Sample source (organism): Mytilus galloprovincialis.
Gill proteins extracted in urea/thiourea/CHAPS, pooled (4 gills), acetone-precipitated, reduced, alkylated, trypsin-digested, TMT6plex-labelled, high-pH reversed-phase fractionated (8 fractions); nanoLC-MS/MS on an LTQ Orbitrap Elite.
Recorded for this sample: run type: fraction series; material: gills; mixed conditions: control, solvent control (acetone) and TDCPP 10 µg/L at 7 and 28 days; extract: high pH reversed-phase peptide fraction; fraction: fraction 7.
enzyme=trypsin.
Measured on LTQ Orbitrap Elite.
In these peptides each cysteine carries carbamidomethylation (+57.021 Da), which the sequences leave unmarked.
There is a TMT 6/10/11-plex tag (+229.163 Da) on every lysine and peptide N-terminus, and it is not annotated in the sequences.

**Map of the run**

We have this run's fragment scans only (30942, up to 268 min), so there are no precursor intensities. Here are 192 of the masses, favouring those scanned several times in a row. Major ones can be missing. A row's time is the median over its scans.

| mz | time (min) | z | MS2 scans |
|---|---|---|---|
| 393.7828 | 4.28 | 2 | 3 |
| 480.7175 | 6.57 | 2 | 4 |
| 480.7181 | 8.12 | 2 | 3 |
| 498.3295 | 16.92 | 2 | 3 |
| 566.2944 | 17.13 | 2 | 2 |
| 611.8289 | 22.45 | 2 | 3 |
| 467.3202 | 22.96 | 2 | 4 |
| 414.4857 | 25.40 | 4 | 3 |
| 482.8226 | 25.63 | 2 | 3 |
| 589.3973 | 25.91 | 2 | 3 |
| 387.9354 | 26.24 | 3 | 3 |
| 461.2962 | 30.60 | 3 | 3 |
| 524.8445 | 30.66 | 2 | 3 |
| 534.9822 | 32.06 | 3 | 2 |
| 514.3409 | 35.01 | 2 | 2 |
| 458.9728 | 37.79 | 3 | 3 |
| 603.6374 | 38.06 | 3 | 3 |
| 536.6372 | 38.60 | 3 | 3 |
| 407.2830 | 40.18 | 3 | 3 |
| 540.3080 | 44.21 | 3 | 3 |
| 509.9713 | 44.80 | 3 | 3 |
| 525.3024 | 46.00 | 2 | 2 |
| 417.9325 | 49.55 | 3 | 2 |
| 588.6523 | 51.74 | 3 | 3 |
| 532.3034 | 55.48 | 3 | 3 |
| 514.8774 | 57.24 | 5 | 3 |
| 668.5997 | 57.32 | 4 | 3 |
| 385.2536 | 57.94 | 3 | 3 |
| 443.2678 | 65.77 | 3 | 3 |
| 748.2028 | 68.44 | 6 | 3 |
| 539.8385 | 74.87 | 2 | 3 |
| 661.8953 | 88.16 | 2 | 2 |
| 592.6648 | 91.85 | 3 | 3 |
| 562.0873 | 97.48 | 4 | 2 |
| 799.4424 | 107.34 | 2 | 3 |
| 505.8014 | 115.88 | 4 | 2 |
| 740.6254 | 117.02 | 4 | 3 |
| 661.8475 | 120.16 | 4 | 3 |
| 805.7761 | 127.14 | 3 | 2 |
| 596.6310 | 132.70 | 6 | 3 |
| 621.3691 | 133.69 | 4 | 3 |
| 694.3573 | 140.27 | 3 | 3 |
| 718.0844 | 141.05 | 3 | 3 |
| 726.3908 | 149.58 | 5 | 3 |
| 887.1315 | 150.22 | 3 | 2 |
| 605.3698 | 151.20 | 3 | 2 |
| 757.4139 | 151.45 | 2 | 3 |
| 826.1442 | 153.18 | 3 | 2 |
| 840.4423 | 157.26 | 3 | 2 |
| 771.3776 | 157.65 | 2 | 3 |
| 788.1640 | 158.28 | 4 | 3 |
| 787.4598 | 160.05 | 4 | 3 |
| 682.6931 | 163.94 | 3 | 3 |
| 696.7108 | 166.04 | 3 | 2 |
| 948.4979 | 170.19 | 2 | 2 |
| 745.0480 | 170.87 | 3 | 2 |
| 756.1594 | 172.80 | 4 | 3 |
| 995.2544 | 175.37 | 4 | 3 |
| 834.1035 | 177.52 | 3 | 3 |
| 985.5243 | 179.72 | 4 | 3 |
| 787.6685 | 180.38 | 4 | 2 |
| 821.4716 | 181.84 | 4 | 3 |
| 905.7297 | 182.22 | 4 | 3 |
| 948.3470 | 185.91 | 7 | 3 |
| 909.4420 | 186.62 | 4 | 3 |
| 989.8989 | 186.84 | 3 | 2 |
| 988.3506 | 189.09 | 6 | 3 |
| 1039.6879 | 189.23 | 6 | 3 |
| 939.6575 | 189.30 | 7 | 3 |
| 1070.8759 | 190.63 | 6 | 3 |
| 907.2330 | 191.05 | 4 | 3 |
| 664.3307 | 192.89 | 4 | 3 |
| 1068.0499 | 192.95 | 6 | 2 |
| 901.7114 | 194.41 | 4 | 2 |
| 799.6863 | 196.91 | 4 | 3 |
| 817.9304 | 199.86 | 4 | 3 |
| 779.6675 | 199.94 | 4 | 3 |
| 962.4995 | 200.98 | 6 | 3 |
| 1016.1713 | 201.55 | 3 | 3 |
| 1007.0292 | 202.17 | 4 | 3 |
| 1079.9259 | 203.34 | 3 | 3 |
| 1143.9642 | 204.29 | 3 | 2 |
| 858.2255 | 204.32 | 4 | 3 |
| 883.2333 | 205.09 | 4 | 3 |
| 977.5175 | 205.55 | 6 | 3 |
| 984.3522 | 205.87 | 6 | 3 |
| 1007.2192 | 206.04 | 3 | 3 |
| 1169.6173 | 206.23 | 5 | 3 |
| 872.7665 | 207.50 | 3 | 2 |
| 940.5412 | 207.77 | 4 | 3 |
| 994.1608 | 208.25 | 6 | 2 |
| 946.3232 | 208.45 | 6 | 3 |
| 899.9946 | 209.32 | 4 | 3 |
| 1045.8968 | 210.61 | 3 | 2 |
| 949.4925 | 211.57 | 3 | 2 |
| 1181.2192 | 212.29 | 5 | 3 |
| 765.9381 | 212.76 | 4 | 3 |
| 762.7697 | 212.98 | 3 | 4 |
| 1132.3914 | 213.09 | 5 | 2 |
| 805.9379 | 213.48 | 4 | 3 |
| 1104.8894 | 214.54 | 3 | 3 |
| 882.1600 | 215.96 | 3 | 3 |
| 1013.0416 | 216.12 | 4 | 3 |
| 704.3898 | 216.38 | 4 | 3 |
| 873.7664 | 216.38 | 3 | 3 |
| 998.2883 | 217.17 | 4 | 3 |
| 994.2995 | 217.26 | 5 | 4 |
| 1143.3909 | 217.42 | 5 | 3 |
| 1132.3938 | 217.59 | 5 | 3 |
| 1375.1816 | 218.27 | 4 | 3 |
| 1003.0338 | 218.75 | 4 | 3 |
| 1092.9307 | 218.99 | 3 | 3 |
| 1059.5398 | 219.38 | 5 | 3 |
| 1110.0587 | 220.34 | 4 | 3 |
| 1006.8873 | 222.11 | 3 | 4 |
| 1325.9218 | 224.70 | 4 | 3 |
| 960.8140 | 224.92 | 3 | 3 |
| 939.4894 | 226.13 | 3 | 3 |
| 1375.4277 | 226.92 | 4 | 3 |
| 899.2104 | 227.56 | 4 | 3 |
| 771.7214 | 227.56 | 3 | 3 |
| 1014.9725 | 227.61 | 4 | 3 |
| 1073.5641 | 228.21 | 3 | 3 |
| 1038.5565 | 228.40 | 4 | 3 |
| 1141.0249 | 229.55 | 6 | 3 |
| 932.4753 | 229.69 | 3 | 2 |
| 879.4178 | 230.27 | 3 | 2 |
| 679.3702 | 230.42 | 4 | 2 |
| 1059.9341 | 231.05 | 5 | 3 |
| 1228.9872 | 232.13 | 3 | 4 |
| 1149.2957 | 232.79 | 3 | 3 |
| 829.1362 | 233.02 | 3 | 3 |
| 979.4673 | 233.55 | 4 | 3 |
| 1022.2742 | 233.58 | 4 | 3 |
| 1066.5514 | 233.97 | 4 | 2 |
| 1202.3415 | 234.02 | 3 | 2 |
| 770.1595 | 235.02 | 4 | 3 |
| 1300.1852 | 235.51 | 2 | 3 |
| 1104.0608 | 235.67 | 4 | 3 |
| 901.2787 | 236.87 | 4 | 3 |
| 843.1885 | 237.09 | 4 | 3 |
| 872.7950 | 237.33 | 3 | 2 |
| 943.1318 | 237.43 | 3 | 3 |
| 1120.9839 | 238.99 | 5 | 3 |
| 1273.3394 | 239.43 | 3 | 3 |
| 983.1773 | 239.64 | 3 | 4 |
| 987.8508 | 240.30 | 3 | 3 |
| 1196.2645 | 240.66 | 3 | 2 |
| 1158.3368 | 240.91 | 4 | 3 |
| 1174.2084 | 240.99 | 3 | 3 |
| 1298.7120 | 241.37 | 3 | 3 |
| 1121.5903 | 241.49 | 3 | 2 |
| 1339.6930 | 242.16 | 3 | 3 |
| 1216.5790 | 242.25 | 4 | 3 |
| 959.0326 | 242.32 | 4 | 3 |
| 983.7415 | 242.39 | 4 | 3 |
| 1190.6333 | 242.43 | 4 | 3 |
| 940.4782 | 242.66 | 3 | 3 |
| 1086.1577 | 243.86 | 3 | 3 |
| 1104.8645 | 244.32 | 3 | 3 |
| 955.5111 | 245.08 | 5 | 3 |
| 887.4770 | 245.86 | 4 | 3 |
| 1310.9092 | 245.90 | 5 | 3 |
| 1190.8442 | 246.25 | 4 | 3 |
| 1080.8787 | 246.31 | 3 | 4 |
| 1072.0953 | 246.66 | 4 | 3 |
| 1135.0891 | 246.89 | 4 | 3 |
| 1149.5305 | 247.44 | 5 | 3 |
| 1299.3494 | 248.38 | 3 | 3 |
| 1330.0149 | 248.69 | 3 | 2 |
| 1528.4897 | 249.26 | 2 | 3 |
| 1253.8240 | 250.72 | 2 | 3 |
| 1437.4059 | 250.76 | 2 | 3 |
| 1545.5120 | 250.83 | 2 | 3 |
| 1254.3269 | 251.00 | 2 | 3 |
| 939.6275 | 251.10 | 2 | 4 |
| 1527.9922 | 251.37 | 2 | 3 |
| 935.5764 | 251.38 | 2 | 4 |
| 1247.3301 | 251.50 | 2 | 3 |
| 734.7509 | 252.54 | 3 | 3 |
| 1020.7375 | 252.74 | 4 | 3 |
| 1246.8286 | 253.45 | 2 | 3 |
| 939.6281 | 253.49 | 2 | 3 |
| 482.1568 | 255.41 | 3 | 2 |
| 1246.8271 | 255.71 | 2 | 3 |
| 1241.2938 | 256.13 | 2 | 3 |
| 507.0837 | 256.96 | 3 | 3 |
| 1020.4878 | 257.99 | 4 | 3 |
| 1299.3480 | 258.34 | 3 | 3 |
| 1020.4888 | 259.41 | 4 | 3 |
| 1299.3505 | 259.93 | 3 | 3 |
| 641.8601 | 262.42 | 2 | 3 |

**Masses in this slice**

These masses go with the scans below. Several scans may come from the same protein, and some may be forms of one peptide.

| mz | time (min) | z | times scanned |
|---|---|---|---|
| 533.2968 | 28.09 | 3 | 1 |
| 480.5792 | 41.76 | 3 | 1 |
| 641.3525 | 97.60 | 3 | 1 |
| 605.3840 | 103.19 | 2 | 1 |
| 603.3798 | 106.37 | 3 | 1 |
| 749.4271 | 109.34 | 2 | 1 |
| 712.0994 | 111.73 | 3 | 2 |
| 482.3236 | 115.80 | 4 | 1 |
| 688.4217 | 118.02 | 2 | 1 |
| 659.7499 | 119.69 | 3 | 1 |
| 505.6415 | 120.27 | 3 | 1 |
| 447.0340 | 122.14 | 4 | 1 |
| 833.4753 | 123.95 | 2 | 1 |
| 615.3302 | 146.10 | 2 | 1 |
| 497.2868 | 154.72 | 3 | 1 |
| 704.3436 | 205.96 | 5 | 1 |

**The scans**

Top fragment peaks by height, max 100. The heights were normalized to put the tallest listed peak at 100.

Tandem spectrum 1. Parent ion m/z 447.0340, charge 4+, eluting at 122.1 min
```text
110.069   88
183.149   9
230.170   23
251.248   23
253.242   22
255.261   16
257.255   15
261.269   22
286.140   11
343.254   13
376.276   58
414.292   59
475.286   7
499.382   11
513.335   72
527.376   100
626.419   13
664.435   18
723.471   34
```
Peptide call: LALHVADIPIHK
Posterior probability: 0.99
Peak assignments: 376.28 = y1; 513.34 = y2; 626.42 = y3; 723.47 = y4; 343.25 = b1; 414.29 = b2; 527.38 = b3; 664.44 = b4; 475.29 = b7++; 499.38 = a3; 286.14 = internal VAD; 110.07 = imm. H; 230.17 = cleaved tag

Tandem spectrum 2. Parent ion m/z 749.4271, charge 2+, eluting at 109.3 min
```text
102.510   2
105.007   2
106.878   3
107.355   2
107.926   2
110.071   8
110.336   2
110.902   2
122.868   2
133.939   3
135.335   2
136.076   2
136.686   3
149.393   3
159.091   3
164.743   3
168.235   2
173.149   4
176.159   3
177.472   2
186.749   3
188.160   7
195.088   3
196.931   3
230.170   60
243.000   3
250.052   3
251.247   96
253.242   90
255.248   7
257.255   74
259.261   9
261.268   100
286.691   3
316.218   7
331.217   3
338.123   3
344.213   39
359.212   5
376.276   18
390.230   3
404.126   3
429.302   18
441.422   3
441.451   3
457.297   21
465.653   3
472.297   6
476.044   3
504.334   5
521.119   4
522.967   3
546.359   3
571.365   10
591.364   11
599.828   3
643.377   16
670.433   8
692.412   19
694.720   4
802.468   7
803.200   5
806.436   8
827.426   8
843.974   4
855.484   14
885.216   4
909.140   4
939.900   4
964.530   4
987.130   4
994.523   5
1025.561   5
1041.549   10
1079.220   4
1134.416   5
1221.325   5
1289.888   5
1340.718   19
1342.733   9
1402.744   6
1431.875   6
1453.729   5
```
Peptide call: NIWYTSQK
Posterior probability: 0.99
Peak assignments: 376.28 = y1; 504.33 = y2; 591.36 = y3; 692.41 = y4; 855.48 = y5; 1041.55 = y6; 344.21 = b1; 457.30 = b2; 643.38 = b3; 806.44 = b4; 994.52 = b6; 316.22 = a1; 429.30 = a2; 136.08 = imm. Y; 159.09 = imm. W; 230.17 = cleaved tag

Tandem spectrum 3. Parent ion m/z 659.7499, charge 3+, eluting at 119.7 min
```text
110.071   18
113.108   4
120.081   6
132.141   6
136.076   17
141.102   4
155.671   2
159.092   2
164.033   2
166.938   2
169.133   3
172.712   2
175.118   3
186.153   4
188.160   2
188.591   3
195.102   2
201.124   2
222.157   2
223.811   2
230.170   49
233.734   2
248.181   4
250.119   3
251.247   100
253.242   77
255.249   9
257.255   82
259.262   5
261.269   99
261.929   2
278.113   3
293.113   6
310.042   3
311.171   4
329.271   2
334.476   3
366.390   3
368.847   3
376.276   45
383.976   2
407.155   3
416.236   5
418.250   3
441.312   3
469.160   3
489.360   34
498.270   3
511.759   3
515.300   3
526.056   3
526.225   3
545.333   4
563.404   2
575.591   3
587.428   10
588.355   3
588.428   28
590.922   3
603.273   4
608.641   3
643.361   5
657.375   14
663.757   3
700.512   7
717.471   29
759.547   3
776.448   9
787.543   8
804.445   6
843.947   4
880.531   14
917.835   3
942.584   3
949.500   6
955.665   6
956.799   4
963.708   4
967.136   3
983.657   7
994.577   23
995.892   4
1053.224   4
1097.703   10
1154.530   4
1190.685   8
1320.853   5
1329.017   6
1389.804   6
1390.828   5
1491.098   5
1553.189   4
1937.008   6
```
Peptide call: KISPVNYEVLK
Posterior probability: 0.99
Peak assignments: 376.28 = y1; 489.36 = y2; 588.43 = y3; 717.47 = y4; 880.53 = y5; 994.58 = y6; 587.43 = b1; 700.51 = b2; 787.54 = b3; 983.66 = b5; 1097.70 = b6; 1389.80 = b8; 759.55 = a3; 955.67 = a5; 311.17 = internal PVN; 407.16 = internal NYE; 603.27 = internal PVNYE; 136.08 = imm. Y; 230.17 = cleaved tag

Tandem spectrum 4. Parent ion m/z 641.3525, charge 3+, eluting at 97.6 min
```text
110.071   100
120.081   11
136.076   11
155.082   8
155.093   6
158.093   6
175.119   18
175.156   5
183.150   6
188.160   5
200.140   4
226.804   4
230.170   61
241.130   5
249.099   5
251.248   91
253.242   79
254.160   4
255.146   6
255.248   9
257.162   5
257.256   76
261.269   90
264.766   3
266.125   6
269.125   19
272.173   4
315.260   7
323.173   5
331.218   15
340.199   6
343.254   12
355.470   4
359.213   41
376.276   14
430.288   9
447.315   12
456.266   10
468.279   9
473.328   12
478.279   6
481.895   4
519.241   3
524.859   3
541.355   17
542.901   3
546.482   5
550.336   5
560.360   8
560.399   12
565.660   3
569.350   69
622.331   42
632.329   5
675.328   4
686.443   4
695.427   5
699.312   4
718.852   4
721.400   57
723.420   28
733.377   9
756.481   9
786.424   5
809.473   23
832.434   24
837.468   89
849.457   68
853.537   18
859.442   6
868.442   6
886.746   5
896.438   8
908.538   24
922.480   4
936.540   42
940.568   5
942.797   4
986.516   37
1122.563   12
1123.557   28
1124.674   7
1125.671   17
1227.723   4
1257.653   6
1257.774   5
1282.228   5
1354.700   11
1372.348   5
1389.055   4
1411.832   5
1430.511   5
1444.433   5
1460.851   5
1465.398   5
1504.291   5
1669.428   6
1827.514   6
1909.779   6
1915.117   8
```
Peptide call: EPLPGNVHQVGSGFVR
Posterior probability: 0.99
Peak assignments: 175.12 = y1; 478.28 = y4; 622.33 = y6; 721.40 = y7; 849.46 = y8; 986.52 = y9; 359.21 = b1; 456.27 = b2; 569.35 = b3; 723.42 = b5; 837.47 = b6; 936.54 = b7; 158.09 = y1-NH3; 257.16 = y2-NH3; 832.43 = y8-NH3; 331.22 = a1; 541.36 = a3; 695.43 = a5; 809.47 = a6; 908.54 = a7; 155.08 = internal PG; 266.13 = internal HQ; 269.13 = internal PGN; 110.07 = imm. H; 120.08 = imm. F; 230.17 = cleaved tag

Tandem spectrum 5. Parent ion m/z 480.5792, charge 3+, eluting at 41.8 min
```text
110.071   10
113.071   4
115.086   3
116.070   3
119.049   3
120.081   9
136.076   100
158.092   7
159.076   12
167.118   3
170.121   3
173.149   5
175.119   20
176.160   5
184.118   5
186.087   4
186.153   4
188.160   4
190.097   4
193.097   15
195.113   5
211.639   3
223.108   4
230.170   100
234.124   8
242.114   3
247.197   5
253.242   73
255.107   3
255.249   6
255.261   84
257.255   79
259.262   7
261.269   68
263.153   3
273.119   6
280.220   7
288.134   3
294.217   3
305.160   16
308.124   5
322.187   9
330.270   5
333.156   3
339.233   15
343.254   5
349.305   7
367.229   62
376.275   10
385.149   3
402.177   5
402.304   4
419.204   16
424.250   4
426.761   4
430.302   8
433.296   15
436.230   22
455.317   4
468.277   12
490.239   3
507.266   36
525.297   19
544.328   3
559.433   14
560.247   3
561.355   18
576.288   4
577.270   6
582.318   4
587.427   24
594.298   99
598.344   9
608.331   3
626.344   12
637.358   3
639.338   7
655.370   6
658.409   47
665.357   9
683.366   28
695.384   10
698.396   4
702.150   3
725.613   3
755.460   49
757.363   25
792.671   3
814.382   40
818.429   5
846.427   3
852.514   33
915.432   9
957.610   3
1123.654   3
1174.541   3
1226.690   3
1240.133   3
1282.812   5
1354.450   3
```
Peptide call: HTGTGYSANFR
Posterior probability: 0.99
Peak assignments: 175.12 = y1; 322.19 = y2; 436.23 = y3; 507.27 = y4; 594.30 = y5; 757.36 = y6; 814.38 = y7; 915.43 = y8; 367.23 = b1; 184.12 = b1++; 468.28 = b2; 525.30 = b3; 263.15 = b3++; 626.34 = b4; 683.37 = b5; 846.43 = b6; 158.09 = y1-NH3; 305.16 = y2-NH3; 419.20 = y3-NH3; 490.24 = y4-NH3; 576.29 = y5-H2O; 577.27 = y5-NH3; 608.33 = b4-H2O; 665.36 = b5-H2O; 339.23 = a1; 655.37 = a5; 818.43 = a6; 159.08 = internal TG; 186.09 = internal AN; 255.11 = internal SAN-H2O; 273.12 = internal SAN; 308.12 = internal GYS; 333.16 = internal ANF; 110.07 = imm. H; 120.08 = imm. F; 136.08 = imm. Y; 230.17 = cleaved tag

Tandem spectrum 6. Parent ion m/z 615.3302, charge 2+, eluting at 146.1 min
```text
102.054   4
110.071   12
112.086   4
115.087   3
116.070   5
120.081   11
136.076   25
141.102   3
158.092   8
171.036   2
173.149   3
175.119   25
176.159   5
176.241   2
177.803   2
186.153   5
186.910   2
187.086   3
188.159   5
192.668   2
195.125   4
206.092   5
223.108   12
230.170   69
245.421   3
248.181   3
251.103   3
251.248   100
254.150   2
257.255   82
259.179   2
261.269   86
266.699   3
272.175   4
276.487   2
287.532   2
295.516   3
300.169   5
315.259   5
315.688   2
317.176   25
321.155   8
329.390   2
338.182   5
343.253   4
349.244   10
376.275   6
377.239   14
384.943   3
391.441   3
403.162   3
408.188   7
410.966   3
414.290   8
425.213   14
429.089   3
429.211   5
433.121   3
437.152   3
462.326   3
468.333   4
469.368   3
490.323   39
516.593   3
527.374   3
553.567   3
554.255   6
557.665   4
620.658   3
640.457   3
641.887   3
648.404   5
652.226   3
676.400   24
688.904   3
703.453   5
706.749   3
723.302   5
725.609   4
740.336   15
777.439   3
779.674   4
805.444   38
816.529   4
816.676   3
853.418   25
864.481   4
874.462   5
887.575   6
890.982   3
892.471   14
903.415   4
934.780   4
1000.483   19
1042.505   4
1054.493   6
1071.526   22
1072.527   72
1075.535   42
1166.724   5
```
Peptide call: FLWESYR
Posterior probability: 0.99
Peak assignments: 175.12 = y1; 338.18 = y2; 425.21 = y3; 554.26 = y4; 740.34 = y5; 853.42 = y6; 377.24 = b1; 490.32 = b2; 676.40 = b3; 805.44 = b4; 892.47 = b5; 158.09 = y1-NH3; 321.16 = y2-NH3; 408.19 = y3-NH3; 723.30 = y5-NH3; 874.46 = b5-H2O; 349.24 = a1; 462.33 = a2; 648.40 = a3; 864.48 = a5; 403.16 = internal WES; 429.21 = internal LWE; 102.05 = imm. E; 112.09 = imm. R-NH3; 120.08 = imm. F; 136.08 = imm. Y; 230.17 = cleaved tag

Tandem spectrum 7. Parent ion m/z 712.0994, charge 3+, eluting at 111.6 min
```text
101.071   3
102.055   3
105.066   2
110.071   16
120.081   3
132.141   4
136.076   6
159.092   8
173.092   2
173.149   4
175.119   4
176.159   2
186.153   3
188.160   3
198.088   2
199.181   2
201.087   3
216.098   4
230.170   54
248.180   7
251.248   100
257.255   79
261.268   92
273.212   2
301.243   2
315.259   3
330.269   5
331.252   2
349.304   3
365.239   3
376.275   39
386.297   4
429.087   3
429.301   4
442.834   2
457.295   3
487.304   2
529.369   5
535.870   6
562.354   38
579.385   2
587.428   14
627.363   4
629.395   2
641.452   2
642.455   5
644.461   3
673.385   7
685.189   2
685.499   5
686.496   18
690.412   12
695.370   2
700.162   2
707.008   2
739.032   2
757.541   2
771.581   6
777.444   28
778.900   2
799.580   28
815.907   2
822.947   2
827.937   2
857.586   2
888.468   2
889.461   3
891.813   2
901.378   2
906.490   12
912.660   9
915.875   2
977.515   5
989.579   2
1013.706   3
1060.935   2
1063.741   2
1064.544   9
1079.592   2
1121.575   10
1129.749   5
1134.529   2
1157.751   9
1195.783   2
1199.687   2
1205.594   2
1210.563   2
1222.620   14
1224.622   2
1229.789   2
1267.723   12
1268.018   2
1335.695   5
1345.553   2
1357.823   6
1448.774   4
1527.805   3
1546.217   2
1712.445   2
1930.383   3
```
Peptide call: KVIITGSAESQWK
Posterior probability: 0.99
Peak assignments: 376.28 = y1; 562.35 = y2; 690.41 = y3; 777.44 = y4; 906.49 = y5; 977.52 = y6; 1064.54 = y7; 1121.58 = y8; 1222.62 = y9; 1335.70 = y10; 1448.77 = y11; 587.43 = b1; 686.50 = b2; 799.58 = b3; 912.66 = b4; 1013.71 = b5; 535.87 = b6++; 1157.75 = b7; 579.39 = b7++; 1357.82 = b9; 673.39 = y3-NH3; 888.47 = y5-H2O; 889.46 = y5-NH3; 1205.59 = y9-NH3; 771.58 = a3; 198.09 = internal GSA-H2O; 216.10 = internal GSA; 101.07 = imm. Q; 102.06 = imm. E; 159.09 = imm. W; 230.17 = cleaved tag

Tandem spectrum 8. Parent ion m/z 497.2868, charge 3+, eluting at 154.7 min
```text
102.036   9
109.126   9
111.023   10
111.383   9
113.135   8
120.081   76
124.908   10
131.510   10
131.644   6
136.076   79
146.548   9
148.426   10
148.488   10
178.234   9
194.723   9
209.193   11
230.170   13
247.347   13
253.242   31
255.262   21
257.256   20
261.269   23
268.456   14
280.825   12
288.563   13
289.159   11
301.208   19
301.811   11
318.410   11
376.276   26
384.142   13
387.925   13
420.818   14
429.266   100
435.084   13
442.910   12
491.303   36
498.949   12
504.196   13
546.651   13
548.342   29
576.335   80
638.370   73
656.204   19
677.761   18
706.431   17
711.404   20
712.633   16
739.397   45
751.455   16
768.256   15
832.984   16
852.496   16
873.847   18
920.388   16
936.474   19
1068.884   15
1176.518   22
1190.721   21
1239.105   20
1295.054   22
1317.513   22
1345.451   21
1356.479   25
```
Peptide call: AQFYIFDK
Posterior probability: 0.99
Peak assignments: 376.28 = y1; 491.30 = y2; 638.37 = y3; 751.46 = y4; 301.21 = b1; 429.27 = b2; 576.34 = b3; 739.40 = b4; 548.34 = a3; 711.40 = a4; 120.08 = imm. F; 136.08 = imm. Y; 230.17 = cleaved tag

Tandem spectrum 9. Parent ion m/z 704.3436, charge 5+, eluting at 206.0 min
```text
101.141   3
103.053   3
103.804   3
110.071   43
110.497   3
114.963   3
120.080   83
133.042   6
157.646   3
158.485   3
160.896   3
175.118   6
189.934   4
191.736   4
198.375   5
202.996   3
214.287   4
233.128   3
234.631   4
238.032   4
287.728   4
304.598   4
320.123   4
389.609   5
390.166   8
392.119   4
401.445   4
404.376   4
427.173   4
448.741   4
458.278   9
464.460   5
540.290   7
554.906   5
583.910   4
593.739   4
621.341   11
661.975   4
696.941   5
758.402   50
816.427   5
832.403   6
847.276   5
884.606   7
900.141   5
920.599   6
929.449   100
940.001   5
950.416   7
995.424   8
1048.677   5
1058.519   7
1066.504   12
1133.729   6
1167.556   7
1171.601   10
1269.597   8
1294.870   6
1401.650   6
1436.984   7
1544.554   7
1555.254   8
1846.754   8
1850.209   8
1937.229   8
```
Peptide call: LDYHHYLPLFFDGLCETTHPYEFFAR
Posterior probability: 0.90
Peak assignments: 175.12 = y1; 540.29 = y4; 832.40 = y6; 929.45 = y7; 1066.50 = y8; 1167.56 = y9; 995.42 = y16++; 458.28 = b2; 621.34 = b3; 758.40 = b4; 1058.52 = b6; 1171.60 = b7; 320.12 = internal FDG; 390.17 = internal PYE; 110.07 = imm. H; 120.08 = imm. F; 133.04 = imm. C(cam)

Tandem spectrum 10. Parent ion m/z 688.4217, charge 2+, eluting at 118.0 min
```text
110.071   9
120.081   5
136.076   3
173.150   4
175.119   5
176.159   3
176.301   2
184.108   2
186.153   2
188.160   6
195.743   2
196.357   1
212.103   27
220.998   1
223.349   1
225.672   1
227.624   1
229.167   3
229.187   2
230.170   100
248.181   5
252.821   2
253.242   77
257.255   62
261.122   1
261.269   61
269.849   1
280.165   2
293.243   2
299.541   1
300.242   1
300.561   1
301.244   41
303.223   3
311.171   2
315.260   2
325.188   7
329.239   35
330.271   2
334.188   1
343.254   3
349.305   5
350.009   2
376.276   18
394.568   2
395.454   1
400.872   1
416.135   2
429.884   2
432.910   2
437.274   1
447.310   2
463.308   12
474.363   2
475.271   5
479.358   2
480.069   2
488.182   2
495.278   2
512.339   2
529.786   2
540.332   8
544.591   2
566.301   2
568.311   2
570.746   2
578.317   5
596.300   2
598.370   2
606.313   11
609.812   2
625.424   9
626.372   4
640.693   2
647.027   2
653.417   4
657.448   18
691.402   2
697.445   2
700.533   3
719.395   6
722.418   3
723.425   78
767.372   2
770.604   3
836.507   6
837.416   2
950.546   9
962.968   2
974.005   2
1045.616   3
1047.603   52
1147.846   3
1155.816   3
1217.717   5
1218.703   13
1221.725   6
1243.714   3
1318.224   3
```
Peptide call: VPNLPYSK
Posterior probability: 0.99
Peak assignments: 376.28 = y1; 463.31 = y2; 626.37 = y3; 723.43 = y4; 836.51 = y5; 950.55 = y6; 1047.60 = y7; 329.24 = b1; 540.33 = b3; 653.42 = b4; 301.24 = a1; 512.34 = a3; 625.42 = a4; 325.19 = internal PNL; 136.08 = imm. Y; 230.17 = cleaved tag

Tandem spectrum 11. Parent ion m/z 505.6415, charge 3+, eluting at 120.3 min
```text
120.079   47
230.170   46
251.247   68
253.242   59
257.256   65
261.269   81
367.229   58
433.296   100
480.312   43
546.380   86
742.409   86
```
Peptide call: HIFDQVIGK
Posterior probability: 0.99
Peak assignments: 433.30 = y2; 546.38 = y3; 367.23 = b1; 480.31 = b2; 742.41 = b4; 120.08 = imm. F; 230.17 = cleaved tag

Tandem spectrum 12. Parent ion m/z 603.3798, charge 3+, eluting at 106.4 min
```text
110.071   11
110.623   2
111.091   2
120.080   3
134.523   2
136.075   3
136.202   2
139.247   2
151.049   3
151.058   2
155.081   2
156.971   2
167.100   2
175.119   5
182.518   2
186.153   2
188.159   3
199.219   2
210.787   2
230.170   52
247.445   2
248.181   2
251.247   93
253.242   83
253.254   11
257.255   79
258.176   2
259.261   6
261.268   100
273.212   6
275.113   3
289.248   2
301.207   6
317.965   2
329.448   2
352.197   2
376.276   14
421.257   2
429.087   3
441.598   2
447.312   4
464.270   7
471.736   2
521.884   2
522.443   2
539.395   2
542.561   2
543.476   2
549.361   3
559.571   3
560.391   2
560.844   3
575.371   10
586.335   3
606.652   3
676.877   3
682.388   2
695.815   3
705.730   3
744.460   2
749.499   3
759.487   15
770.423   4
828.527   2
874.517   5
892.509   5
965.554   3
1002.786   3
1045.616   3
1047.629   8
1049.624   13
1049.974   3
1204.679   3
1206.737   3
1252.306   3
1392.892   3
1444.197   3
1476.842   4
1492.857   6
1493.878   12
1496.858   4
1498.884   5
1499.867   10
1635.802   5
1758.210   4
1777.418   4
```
Peptide call: AYIKDAIQAK
Posterior probability: 0.90
Peak assignments: 376.28 = y1; 447.31 = y2; 575.37 = y3; 759.49 = y5; 874.52 = y6; 301.21 = b1; 464.27 = b2; 560.84 = b6++; 273.21 = a1; 549.36 = a3; 136.08 = imm. Y; 230.17 = cleaved tag

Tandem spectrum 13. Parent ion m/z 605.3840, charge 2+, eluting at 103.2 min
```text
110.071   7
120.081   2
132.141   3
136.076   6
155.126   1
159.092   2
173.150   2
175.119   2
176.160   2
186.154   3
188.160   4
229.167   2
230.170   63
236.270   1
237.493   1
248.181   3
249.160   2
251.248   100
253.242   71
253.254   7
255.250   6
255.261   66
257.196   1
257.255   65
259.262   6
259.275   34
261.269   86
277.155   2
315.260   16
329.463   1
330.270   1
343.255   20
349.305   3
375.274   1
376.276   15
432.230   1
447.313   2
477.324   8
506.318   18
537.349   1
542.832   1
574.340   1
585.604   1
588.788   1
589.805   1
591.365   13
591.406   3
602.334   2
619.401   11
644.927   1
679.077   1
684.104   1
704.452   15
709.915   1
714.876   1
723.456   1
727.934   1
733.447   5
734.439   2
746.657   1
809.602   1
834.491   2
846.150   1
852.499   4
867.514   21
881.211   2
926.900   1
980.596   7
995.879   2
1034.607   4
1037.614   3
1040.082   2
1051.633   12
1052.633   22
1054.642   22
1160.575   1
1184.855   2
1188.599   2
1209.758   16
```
Peptide call: unassigned

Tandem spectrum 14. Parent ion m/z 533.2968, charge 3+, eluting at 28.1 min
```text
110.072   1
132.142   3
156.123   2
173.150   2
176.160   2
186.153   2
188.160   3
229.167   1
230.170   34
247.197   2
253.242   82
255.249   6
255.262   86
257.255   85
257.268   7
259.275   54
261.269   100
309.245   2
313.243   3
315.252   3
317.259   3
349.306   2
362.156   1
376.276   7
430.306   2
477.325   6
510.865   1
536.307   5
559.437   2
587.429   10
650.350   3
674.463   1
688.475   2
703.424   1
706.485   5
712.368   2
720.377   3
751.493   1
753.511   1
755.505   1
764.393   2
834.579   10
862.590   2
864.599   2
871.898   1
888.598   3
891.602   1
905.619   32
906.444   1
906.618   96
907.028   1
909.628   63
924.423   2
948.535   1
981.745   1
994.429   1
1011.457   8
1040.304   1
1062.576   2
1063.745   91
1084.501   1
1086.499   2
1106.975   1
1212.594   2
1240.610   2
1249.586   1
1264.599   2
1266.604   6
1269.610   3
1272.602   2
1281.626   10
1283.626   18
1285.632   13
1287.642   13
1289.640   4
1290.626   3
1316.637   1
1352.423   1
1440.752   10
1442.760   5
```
Peptide call: KSCNNCK
Posterior probability: 0.90
Peak assignments: 376.28 = y1; 536.31 = y2; 650.35 = y3; 764.39 = y4; 924.42 = y5; 1011.46 = y6; 587.43 = b1; 674.46 = b2; 948.54 = b4; 1062.58 = b5; 994.43 = y6-NH3; 559.44 = a1; 230.17 = cleaved tag

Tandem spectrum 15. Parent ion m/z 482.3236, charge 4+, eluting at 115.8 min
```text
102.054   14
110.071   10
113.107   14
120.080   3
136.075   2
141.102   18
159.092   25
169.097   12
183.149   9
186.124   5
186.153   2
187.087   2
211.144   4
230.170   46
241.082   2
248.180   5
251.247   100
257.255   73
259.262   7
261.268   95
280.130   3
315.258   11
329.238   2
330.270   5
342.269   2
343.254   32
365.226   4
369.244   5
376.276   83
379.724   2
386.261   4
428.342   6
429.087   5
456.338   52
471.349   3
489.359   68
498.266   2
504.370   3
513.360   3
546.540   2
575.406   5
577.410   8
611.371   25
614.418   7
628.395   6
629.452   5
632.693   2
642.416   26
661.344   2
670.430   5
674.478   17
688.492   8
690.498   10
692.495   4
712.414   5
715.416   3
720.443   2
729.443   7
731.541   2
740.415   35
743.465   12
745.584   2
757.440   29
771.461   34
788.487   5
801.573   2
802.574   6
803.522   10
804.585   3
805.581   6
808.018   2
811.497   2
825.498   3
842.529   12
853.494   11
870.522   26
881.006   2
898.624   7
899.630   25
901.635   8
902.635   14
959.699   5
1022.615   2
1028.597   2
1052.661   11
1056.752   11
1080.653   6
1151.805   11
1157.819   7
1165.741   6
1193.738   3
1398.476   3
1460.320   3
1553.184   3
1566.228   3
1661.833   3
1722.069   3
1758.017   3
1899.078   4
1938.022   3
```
Peptide call: RLEELPLLKK
Posterior probability: 0.99
Peak assignments: 376.28 = y1; 959.70 = y4; 1056.75 = y5; 628.40 = b3; 757.44 = b4; 870.52 = b5; 1080.65 = b7; 1193.74 = b8; 611.37 = b3-NH3; 740.42 = b4-NH3; 853.49 = b5-NH3; 729.44 = a4; 842.53 = a5; 1052.66 = a7; 1165.74 = a8; 102.05 = imm. E; 230.17 = cleaved tag

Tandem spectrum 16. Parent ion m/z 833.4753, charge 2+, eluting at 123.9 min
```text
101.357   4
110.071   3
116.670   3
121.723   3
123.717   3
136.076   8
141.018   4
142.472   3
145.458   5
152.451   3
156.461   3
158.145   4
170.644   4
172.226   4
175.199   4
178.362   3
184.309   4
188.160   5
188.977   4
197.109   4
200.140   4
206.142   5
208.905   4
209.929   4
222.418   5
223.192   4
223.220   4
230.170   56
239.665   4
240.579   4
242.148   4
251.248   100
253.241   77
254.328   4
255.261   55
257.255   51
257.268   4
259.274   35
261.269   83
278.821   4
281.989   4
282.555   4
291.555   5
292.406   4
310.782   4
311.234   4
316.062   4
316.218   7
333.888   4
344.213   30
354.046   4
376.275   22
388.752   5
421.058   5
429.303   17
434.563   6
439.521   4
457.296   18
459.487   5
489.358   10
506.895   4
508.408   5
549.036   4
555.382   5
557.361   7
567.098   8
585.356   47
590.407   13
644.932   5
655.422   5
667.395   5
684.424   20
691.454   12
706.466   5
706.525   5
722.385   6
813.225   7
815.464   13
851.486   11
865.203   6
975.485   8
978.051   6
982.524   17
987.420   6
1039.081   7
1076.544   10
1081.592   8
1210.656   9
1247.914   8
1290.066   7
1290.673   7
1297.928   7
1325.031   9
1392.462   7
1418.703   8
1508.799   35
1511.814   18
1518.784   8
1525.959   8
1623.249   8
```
Peptide call: NIQVMCTTLK
Posterior probability: 0.99
Peak assignments: 376.28 = y1; 489.36 = y2; 590.41 = y3; 691.45 = y4; 851.49 = y5; 982.52 = y6; 1081.59 = y7; 344.21 = b1; 457.30 = b2; 585.36 = b3; 684.42 = b4; 815.46 = b5; 975.49 = b6; 1076.54 = b7; 1290.67 = b9; 667.40 = b4-NH3; 316.22 = a1; 429.30 = a2; 557.36 = a3; 230.17 = cleaved tag

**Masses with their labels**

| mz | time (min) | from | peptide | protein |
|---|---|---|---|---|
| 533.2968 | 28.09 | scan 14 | KSCNNCK | Metalloendopeptidase (A0A8B6GRQ7) |
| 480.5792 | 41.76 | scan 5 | HTGTGYSANFR | Protein phosphatase 1 regulatory subunit 32 (A0A8B6DUH0) |
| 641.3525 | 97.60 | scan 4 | EPLPGNVHQVGSGFVR | Protein phosphatase 1 regulatory subunit 32 (A0A8B6DUH0) |
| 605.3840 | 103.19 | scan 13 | unassigned | - |
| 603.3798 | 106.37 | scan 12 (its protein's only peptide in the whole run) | AYIKDAIQAK | Vacuolar protein sorting-associated protein 28 homolog (A0A8B6CDX0) (rests on one peptide) |
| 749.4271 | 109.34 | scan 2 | NIWYTSQK | alpha-L-fucosidase (A0A8B6C168) |
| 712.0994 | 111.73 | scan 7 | KVIITGSAESQWK | Insulin-like growth factor 2 mRNA-binding protein 1 (A0A8B6DGX5) |
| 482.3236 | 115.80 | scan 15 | RLEELPLLKK | Eukaryotic translation initiation factor 3 subunit A (A0A8B6EYI6) |
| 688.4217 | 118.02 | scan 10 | VPNLPYSK | Dynein heavy chain, axonemal (A0A8B6BDQ5) |
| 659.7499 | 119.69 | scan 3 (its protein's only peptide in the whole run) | KISPVNYEVLK | Rho-GAP domain-containing protein (A0A8B6GBP3) (rests on one peptide) |
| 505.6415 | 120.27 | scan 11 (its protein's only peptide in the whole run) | HIFDQVIGK | ABC-type glutathione-S-conjugate transporter (A0A8B6GJ30) (rests on one peptide) |
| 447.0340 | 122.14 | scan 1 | LALHVADIPIHK | Dynein heavy chain, axonemal (A0A8B6BDQ5) |
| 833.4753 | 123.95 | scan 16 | NIQVMCTTLK | Uncharacterized protein (A0A8B6ES13) |
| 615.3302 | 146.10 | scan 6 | FLWESYR | Eukaryotic translation initiation factor 3 subunit A (A0A8B6EYI6) |
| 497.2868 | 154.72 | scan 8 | AQFYIFDK | Insulin-like growth factor 2 mRNA-binding protein 1 (A0A8B6DGX5) |
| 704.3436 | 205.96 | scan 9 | LDYHHYLPLFFDGLCETTHPYEFFAR | Uncharacterized protein (A0A8B6ES13) |

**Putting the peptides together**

- Scans 1 and 10: 2 peptides of Dynein heavy chain, axonemal (MGAL_10B033360, A0A8B6BDQ5). These scans cover residues 749-760 and 971-978 of its 2717 residues.
- Scans 4 and 5: 2 peptides of Protein phosphatase 1 regulatory subunit 32 (MGAL_10B083336, A0A8B6DUH0). These scans cover residues 38-48 and 91-106 of its 458 residues.
- Scans 6 and 15: 2 peptides of Eukaryotic translation initiation factor 3 subunit A (MGAL_10B047468, A0A8B6EYI6). These scans cover residues 152-158 and 699-708 of its 921 residues.
- Scans 7 and 8: 2 peptides of Insulin-like growth factor 2 mRNA-binding protein 1 (MGAL_10B074132, A0A8B6DGX5). These scans cover residues 481-501 of its 622 residues.
- Scans 9 and 16: 2 peptides of Uncharacterized protein (MGAL_10B018108, A0A8B6ES13). These scans cover residues 98-123 and 156-165 of its 252 residues.